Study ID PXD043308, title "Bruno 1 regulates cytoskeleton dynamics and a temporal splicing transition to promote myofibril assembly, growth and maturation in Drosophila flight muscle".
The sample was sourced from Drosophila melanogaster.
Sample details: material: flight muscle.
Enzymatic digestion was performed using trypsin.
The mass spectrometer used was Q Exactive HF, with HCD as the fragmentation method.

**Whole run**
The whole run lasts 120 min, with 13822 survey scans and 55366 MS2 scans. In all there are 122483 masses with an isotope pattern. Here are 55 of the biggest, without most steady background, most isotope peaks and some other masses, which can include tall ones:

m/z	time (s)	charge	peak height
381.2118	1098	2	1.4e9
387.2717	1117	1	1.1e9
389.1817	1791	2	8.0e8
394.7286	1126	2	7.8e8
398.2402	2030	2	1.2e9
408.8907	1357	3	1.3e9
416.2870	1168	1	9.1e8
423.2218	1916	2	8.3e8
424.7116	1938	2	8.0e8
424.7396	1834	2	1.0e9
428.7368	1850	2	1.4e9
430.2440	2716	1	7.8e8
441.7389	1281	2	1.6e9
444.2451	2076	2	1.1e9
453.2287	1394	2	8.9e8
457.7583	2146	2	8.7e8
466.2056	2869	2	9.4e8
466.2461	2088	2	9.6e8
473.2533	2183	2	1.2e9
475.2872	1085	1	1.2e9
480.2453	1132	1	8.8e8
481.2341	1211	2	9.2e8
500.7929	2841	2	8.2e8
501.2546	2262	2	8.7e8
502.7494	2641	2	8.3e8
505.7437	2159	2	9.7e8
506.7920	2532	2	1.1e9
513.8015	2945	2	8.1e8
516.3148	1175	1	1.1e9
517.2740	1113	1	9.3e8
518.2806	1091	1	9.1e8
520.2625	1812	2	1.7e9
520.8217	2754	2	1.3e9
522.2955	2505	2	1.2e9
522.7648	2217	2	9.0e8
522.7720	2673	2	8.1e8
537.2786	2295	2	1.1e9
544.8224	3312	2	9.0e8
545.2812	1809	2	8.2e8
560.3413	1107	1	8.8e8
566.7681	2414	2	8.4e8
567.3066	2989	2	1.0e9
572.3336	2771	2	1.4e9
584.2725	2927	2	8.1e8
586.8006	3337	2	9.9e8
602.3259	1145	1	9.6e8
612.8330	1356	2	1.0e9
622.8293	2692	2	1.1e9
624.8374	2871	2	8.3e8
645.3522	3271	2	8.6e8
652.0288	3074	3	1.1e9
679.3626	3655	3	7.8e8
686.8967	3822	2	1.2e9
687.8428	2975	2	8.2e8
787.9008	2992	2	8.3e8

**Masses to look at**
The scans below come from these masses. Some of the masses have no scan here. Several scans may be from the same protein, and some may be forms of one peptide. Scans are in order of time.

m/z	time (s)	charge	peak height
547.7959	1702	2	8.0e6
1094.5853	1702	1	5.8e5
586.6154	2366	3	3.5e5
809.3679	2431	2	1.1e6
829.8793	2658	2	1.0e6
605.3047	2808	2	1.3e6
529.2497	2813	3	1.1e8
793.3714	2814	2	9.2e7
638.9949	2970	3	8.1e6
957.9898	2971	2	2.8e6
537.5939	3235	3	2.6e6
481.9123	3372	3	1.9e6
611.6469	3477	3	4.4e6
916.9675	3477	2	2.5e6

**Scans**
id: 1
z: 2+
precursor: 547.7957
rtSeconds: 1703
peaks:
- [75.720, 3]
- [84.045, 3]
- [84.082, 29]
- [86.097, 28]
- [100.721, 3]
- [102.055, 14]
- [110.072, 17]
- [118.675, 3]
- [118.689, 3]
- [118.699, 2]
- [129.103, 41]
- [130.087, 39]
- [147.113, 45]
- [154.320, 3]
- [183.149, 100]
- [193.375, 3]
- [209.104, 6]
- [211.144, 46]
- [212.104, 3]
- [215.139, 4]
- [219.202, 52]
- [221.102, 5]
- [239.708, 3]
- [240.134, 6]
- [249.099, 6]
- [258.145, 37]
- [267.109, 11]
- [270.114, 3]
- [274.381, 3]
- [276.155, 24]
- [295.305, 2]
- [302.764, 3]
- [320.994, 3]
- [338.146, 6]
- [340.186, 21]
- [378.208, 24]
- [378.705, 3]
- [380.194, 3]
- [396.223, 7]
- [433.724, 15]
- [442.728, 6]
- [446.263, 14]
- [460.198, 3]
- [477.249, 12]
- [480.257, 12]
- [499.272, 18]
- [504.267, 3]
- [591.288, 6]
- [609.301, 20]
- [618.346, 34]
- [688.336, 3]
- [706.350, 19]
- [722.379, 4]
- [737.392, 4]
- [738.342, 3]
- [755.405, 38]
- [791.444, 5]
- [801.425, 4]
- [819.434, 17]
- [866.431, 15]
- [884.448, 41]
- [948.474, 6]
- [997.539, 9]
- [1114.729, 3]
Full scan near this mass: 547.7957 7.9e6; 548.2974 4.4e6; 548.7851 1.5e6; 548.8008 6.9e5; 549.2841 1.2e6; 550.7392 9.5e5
Top candidate: PLEHATGIEK [99%]
From: RH49324p (COX5B, Q86NN8)
Ions assigned:
immonium E-H2O	84.045
immonium K-NH3	84.082
immonium L/I	86.097
immonium E	102.055
immonium H	110.072
y1-H2O	129.103
y1-NH3	130.087
y1	147.113
a2	183.149
internal HA	209.104
b2	211.144
internal EH-H2O	249.099
y2-H2O	258.145
internal EH	267.109
y2	276.155
internal EHA	338.146
b3	340.186
y7^2	378.208
internal LEH	380.194
y8-H2O^2	433.724
y8^2	442.728
y4	446.263
b4	477.249
y9^2	499.272
y6	618.346
b7-H2O	688.336
b7	706.350
y7-H2O	737.392
y7	755.405
a8	791.444
b8-H2O	801.425
b8	819.434
y8-H2O	866.431
y8	884.448
b9	948.474
y9	997.539

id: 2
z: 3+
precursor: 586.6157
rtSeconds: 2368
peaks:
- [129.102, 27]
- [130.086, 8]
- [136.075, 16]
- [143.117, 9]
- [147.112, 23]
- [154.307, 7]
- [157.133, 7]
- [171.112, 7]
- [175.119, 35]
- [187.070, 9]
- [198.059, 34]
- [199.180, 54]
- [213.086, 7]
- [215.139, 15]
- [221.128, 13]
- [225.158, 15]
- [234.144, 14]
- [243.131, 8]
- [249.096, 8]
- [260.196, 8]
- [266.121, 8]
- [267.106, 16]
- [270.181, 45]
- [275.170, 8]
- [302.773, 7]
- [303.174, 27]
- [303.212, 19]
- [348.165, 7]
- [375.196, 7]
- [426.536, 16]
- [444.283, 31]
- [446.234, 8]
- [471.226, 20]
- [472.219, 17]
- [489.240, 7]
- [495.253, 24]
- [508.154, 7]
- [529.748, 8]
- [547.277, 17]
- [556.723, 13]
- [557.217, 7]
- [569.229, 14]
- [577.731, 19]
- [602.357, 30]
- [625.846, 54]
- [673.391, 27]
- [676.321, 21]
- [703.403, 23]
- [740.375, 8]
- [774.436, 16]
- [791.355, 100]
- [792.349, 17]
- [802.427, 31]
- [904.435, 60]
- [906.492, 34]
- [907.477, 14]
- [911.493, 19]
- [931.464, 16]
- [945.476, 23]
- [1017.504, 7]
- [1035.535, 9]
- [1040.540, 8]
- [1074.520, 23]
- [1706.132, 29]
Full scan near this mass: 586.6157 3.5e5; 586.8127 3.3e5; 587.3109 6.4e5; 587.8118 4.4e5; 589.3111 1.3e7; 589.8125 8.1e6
Top candidate: MM[Oxidation]NDPLEHATGIEKR [55%]; else M[Oxidation]MNDPLEHATGIEKR [45%]
Positional isomers that this scan does not fully resolve.
From: RH49324p (COX5B, Q86NN8)
Ions assigned (best match):
y1	175.119
y2	303.212
b4	508.154
y5	602.357
y11^2	625.846
y6	703.403
y13^2	740.375
y7	774.436
b14^2	792.349
y8	911.493
y9	1040.540
Probable co-eluting peptide: VGLIDETANNK/2 at m/z 587.31, with y1 147.112, b3 270.181, y3 375.196, y4 446.234, y5 547.277, y6 676.321, y8 904.435

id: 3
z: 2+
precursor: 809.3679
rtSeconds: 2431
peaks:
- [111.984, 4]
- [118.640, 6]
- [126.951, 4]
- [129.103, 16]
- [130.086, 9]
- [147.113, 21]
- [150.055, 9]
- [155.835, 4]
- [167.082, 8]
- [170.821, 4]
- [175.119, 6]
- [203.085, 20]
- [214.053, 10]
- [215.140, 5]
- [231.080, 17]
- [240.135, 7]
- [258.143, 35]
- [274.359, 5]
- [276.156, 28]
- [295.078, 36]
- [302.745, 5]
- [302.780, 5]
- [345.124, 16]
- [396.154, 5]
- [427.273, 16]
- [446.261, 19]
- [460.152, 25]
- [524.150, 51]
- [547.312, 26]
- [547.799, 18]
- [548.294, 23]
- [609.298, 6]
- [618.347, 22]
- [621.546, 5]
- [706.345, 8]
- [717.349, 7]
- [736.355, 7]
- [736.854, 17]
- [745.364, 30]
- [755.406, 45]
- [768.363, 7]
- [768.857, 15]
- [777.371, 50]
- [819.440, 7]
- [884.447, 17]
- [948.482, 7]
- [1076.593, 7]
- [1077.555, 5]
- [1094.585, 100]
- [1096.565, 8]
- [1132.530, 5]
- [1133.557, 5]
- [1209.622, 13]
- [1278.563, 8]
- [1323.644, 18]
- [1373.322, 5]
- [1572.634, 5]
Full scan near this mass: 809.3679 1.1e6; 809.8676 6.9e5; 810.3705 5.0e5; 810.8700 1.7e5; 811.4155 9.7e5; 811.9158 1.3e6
Relative to scan 1, the neutral mass is about 523.14 Da heavier. Recurring here: that scan's y1, y2, y4, y6, y7 and y8.
Top candidate: M[Oxidation]M[Oxidation]NDPLEHATGIEK [99%]
From: RH49324p (COX5B, Q86NN8)
Ions assigned:
y1-H2O	129.103
y1-NH3	130.086
y1	147.113
b2-CH4SO	231.080
y2-H2O	258.143
y2	276.156
b2	295.078
b3-CH4SO	345.124
y4	446.261
b4-CH4SO	460.152
b4	524.150
y5	547.312
y10^2	547.799
y6	618.347
y7	755.406
parent-CH4SO^2	777.371
y8	884.447
y10-NH3	1077.555
y10	1094.585
y11	1209.622
y12	1323.644

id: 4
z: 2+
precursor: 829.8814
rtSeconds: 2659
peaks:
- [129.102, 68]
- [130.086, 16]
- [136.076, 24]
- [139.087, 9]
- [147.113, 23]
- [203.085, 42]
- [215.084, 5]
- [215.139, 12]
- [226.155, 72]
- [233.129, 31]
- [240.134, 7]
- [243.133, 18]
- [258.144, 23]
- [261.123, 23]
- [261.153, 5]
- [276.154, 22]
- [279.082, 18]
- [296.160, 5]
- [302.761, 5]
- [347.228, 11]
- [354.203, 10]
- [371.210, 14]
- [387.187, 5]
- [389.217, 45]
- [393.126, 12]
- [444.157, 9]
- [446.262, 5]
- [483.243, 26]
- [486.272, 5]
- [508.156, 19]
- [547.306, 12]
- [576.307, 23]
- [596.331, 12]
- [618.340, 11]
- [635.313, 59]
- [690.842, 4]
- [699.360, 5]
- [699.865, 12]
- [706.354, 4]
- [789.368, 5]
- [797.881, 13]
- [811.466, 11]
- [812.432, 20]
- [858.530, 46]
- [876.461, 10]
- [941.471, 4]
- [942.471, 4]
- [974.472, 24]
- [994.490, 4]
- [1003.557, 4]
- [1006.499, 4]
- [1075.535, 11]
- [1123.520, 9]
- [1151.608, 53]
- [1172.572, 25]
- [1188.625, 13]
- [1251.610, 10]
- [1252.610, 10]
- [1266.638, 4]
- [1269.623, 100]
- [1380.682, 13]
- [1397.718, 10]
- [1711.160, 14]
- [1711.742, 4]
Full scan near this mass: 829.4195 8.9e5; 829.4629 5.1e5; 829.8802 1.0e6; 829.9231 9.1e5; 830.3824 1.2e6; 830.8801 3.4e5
Top candidate: MM[Oxidation]NDPLEH[Carbamidomethyl]ATGIEK [40%]; else M[Oxidation]MNDPLEH[Carbamidomethyl]ATGIEK [30%]
Positional isomers that this scan does not fully resolve.
From: RH49324p (COX5B, Q86NN8), if the peptide is right
Ions assigned (best match):
y1-H2O	129.102
y1-NH3	130.086
y1	147.113
b2-CH4SO	215.084
y2-H2O	258.144
y2	276.154
b2	279.082
b3	393.126
b4-CH4SO	444.157
y4	446.262
b4	508.156
y5	547.306
y10^2	576.307
y6	618.340
y12^2	690.842
internal PLEH[Carbamidomethyl]AT	706.354
parent-CH4SO^2	797.881
y7	812.432
y8	941.471
y8 M+1	942.471
y10	1151.608
y11	1266.638
y12	1380.682

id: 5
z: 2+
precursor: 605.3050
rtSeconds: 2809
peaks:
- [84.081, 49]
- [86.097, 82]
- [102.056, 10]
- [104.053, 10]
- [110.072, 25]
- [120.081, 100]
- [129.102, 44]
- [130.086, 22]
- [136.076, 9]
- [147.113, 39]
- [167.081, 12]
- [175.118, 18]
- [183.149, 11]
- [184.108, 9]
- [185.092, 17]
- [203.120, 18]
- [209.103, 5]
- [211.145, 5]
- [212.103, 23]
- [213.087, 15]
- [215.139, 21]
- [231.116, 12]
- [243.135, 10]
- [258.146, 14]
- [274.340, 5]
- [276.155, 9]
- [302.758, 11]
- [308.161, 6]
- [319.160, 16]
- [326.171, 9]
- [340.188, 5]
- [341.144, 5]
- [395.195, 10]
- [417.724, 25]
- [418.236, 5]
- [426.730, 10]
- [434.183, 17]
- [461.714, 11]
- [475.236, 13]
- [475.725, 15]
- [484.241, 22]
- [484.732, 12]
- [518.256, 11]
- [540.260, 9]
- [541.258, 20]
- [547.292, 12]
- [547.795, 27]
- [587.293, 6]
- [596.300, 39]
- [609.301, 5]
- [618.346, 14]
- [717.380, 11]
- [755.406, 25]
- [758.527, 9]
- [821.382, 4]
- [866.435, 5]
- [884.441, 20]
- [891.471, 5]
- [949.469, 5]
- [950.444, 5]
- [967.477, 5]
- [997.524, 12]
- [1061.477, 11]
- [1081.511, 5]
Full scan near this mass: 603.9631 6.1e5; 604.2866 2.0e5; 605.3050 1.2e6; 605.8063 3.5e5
Compared with scan 1, the neutral mass is about 115.02 Da heavier. The peaks in common include scan 1's y1, y2, y6, y7, y8 and y9. Shifted by that mass: that scan's b2 to 326.171 (b3 here), b7 to 821.382 (b8 here).
Top candidate: DPLEHATGIEK [90%]
From: RH49324p (COX5B, Q86NN8)
Ions assigned:
immonium K-NH3	84.081
immonium L/I	86.097
immonium E	102.056
immonium H	110.072
y1-H2O	129.102
y1-NH3	130.086
y1	147.113
a2	185.092
b2	213.087
y2-H2O	258.146
y2	276.155
b3-H2O	308.161
b3	326.171
internal PLE	340.188
y10^2	547.795
parent-H2O^2	596.300
y6	618.346
y7	755.406
b8	821.382
y8-H2O	866.435
y8	884.441
y9	997.524

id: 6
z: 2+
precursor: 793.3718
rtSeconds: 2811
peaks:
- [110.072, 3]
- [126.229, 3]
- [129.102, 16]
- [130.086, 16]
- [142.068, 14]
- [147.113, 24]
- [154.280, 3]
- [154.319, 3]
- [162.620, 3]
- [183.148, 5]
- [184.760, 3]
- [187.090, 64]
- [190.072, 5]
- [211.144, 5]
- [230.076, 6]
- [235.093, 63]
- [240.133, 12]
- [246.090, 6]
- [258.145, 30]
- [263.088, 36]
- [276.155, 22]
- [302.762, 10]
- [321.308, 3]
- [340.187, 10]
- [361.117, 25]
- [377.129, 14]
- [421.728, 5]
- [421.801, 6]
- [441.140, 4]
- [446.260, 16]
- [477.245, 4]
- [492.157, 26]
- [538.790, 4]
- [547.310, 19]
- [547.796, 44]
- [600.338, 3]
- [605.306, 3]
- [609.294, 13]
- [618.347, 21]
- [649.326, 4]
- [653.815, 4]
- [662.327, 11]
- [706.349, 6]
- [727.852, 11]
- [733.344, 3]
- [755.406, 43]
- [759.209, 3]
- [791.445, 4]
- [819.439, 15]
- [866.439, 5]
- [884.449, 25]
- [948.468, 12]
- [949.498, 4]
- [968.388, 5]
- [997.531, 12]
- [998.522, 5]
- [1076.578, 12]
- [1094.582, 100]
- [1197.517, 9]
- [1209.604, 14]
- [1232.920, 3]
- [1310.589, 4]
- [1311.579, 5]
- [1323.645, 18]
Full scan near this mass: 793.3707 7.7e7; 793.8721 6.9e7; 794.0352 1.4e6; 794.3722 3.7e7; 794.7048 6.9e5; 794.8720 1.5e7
Against scan 3, the neutral mass is about 31.99 Da lighter. Shared peaks include that scan's y5, y6, y7, y8, y10, y10^2, y11 and y12. Shifted by that mass: that scan's b2 to 263.088, b4 to 492.157.
Top candidate: MMNDPLEHATGIEK [99%]
From: RH49324p (COX5B, Q86NN8)
Ions assigned:
immonium H	110.072
y1-H2O	129.102
y1-NH3	130.086
y1	147.113
internal PL-CO	183.148
internal PL	211.144
internal ND	230.076
a2	235.093
internal MN	246.090
y2-H2O	258.145
b2	263.088
y2	276.155
internal PLE	340.187
internal MND	361.117
b3	377.129
y4	446.260
internal PLEH	477.245
b4	492.157
y10-H2O^2	538.790
y5	547.310
y10^2	547.796
y6-H2O	600.338
y11^2	605.306
y6	618.347
internal PLEHAT	649.326
y12-NH3^2	653.815
y12^2	662.327
y13^2	727.852
y7	755.406
y8-H2O	866.439
y8	884.449
b8	968.388
y9	997.531
y10-H2O	1076.578
y10	1094.582
b11	1197.517
y11	1209.604
b12	1310.589
y12	1323.645

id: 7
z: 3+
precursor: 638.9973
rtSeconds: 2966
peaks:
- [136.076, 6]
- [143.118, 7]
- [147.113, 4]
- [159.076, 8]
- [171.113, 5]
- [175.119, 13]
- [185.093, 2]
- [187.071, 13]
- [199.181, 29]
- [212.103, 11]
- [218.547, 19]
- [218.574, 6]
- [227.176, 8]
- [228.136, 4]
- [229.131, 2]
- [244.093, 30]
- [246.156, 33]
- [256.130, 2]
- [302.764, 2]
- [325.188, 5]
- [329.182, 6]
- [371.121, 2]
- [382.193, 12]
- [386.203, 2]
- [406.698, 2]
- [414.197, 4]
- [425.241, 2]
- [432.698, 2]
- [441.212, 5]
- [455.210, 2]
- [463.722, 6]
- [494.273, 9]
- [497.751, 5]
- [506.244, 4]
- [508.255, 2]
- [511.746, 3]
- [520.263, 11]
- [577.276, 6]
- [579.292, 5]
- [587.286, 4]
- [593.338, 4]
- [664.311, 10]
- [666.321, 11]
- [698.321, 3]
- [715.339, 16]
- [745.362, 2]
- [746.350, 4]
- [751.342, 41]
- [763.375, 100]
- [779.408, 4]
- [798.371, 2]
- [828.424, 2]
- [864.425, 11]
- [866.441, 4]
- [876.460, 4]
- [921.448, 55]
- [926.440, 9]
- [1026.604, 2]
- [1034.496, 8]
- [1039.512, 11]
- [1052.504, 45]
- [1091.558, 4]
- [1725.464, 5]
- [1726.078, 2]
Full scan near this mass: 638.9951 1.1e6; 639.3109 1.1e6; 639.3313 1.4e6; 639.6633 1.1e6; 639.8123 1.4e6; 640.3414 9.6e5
Top candidate: GAGTK[Carbamidomethyl]ENPNLIPSAFDAR [50%]; else [Carbamidomethyl]-GAGTKENPNLIPSAFDAR [15%]; else GAGTKE[Carbamidomethyl]NPNLIPSAFDAR [5%]
Positional isomers that this scan does not fully resolve.
From: RH49324p (COX5B, Q86NN8), if the peptide is right
Ions assigned (best match):
y1	175.119
y2-NH3	229.131
y2	246.156
internal PSA	256.130
internal PNL	325.188
y7^2	382.193
b8^2	406.698
b9-NH3^2	455.210
b9^2	463.722
y4	508.255
b10-NH3^2	511.746
b10^2	520.263
y5	579.292
y6	666.321
b7-NH3	698.321
b7	715.339
y7-H2O	745.362
y7-NH3	746.350
y7	763.375
y8	876.460
b9	926.440
b10	1039.512

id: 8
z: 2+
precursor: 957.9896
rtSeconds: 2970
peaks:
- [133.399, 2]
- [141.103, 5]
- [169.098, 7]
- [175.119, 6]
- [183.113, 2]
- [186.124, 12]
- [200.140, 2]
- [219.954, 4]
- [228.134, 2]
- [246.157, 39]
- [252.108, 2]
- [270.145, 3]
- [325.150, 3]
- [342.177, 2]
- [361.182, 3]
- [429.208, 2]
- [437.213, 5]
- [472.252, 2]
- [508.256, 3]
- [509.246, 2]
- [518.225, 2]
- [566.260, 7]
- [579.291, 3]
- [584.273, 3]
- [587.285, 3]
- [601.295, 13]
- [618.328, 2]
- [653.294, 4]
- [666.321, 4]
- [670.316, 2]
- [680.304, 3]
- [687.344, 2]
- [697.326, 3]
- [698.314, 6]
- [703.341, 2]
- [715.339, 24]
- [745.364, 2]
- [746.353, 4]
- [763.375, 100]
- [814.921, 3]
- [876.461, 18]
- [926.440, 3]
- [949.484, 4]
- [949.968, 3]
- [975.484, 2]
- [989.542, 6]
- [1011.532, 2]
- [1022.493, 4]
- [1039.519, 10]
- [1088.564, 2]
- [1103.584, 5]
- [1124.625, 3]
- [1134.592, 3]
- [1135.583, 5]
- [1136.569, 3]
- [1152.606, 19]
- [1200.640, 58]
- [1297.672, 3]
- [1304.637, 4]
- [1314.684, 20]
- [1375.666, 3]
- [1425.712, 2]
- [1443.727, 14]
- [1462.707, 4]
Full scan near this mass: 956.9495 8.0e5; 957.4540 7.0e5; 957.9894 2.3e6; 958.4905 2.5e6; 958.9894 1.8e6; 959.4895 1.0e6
Top candidate: GAGTK[Carbamidomethyl]ENPNLIPSAFDAR [85%]
From: RH49324p (COX5B, Q86NN8)
Ions assigned:
y1	175.119
internal NL-CO	200.140
internal NL	228.134
y2	246.157
y3	361.182
internal K[Carbamidomethyl]EN	429.208
b5	472.252
y4	508.256
internal PSAFD	518.225
y5	579.291
b6-NH3	584.273
b6	601.295
y6	666.321
a7	687.344
b7-H2O	697.326
b7-NH3	698.314
b7	715.339
y7-H2O	745.364
y7-NH3	746.353
y7	763.375
y14^2	814.921
y8	876.461
b9	926.440
parent-NH3^2	949.484
y9	989.542
b10-NH3	1022.493
b10	1039.519
y10	1103.584
b11-H2O	1134.592
b11-NH3	1135.583
b11	1152.606
y11	1200.640
y12	1314.684
y13-H2O	1425.712
y13	1443.727

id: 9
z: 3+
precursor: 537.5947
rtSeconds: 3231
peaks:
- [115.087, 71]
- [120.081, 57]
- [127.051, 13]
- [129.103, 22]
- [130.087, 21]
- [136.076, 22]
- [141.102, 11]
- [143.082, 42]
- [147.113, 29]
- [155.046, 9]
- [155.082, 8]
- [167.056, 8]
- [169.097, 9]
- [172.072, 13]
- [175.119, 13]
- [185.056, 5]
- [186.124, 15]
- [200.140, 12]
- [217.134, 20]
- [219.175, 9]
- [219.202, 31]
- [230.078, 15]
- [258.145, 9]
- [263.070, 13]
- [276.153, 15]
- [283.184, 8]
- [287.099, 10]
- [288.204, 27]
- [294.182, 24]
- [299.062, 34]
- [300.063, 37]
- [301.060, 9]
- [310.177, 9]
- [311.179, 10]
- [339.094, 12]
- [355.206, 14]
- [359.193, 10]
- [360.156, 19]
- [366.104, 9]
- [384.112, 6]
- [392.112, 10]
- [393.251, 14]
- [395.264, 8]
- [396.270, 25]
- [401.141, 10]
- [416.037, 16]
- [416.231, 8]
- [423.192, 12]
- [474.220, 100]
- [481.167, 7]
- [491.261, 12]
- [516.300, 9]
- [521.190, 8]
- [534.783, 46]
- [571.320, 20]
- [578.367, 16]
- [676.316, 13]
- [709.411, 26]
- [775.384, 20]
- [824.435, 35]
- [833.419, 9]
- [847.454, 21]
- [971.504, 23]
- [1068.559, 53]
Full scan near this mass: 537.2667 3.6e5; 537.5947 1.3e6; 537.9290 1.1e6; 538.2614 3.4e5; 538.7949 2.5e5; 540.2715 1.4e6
Top candidate: AAGNDNPFDMK[Carbamidomethyl]VFK [90%]
From: RH49324p (COX5B, Q86NN8)
Ions assigned:
a2	115.087
immonium F	120.081
y1-H2O	129.103
y1-NH3	130.087
b2	143.082
y1	147.113
internal GND	287.099
y2	294.182
y5^2	355.206
internal PFD	360.156
y3	393.251
internal GNDN	401.141
internal MK[Carbamidomethyl]V	416.231
y8^2	534.783
y4	578.367
internal PFDMK[Carbamidomethyl]	676.316
y5	709.411
internal PFDMK[Carbamidomethyl]V	775.384
y6	824.435
y7	971.504
y8	1068.559

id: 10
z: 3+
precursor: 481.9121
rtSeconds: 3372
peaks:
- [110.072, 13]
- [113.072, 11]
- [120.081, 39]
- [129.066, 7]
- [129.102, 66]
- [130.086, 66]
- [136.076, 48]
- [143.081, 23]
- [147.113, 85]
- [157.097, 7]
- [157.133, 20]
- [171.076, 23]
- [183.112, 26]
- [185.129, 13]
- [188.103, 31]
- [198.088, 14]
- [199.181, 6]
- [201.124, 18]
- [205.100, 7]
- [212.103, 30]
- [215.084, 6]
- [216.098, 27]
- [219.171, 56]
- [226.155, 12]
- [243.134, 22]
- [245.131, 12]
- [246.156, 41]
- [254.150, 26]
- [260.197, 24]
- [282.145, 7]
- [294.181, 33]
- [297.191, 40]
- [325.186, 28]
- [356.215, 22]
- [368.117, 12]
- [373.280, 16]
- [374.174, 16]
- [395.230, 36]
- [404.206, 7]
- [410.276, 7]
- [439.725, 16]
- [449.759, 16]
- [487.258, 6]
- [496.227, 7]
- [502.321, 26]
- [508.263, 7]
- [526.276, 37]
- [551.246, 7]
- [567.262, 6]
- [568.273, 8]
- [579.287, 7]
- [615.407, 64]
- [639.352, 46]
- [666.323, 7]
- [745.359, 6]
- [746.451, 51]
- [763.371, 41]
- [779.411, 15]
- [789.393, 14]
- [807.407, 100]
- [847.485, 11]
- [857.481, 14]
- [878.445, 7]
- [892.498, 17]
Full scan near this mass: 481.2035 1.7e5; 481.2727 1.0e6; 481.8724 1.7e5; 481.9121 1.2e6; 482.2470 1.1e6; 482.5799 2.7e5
Compared with scan 8, the neutral mass is about 471.25 Da lighter. The peaks in common include that scan's y2, y5, y6 and y7. Shifted by that mass: that scan's b10 to 568.273 (b5 here).
Top candidate: ENPNLIPSAFDAR [90%]
From: RH49324p (COX5B, Q86NN8)
Ions assigned:
immonium F	120.081
a2	216.098
y2	246.156
b5-NH3	551.246
b5	568.273
y5	579.287
y6	666.323
y7-H2O	745.359
y7	763.371

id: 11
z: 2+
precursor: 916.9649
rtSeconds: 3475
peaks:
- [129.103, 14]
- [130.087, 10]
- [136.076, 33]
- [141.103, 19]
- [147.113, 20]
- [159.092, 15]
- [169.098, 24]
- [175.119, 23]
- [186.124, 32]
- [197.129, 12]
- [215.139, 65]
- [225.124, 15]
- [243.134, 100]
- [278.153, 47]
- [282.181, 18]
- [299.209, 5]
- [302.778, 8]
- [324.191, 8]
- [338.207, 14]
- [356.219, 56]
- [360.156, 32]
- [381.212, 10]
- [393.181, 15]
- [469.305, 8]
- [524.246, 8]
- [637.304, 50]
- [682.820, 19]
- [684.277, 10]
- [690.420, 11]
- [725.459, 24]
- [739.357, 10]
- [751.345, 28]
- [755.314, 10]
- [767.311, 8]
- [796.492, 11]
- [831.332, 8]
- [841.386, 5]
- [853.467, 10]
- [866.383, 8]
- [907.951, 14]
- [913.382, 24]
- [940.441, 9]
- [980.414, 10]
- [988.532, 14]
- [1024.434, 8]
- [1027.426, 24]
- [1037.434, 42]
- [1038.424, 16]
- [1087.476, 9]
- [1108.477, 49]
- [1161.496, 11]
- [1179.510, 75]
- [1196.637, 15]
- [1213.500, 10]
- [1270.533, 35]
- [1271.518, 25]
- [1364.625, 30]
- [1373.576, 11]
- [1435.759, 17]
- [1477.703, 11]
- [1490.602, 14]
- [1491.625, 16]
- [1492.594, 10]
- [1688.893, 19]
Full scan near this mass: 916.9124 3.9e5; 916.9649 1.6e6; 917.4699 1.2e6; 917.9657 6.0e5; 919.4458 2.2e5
Top candidate: ELLLK[Carbamidomethyl]AAGNDNPFDMK [90%]
From: RH49324p (COX5B, Q86NN8)
Ions assigned:
y1-H2O	129.103
y1-NH3	130.087
y1	147.113
a2	215.139
b2-H2O	225.124
b2	243.134
y2	278.153
internal LK[Carbamidomethyl]	299.209
b3-H2O	338.207
b3	356.219
internal PFD	360.156
y3	393.181
b4	469.305
y5	637.304
y12^2	682.820
b6	725.459
y13^2	739.357
y6	751.345
b7	796.492
y7	866.383
parent-H2O^2	907.951
y8	980.414
y9	1037.434
y10	1108.477
y11-H2O	1161.496
y11	1179.510
b11	1196.637
y12	1364.625
y13	1477.703

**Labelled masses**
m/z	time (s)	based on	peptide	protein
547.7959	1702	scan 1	PLEHATGIEK	COX5B
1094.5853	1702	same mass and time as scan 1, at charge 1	PLEHATGIEK	COX5B
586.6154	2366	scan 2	MM[Oxidation]NDPLEHATGIEKR (site uncertain)	COX5B
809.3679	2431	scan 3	M[Oxidation]M[Oxidation]NDPLEHATGIEK	COX5B
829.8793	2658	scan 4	MM[Oxidation]NDPLEH[Carbamidomethyl]ATGIEK (only a guess)	COX5B, if the peptide is right
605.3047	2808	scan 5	DPLEHATGIEK	COX5B
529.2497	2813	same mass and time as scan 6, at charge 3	MMNDPLEHATGIEK	COX5B
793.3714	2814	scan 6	MMNDPLEHATGIEK	COX5B
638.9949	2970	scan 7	GAGTK[Carbamidomethyl]ENPNLIPSAFDAR (only a guess)	COX5B, if the peptide is right
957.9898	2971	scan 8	GAGTK[Carbamidomethyl]ENPNLIPSAFDAR	COX5B
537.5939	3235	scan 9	AAGNDNPFDMK[Carbamidomethyl]VFK	COX5B
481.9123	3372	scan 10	ENPNLIPSAFDAR	COX5B
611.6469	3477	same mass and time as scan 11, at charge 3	ELLLK[Carbamidomethyl]AAGNDNPFDMK	COX5B
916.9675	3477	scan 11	ELLLK[Carbamidomethyl]AAGNDNPFDMK	COX5B

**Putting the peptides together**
- Scans 1, 2, 3, 5, 6, 8, 9, 10 and 11: 8 peptides of RH49324p (COX5B, Q86NN8). These scans cover residues 62-95 and 97-114 of its 154 residues. Scans 4 and 7 may belong here too.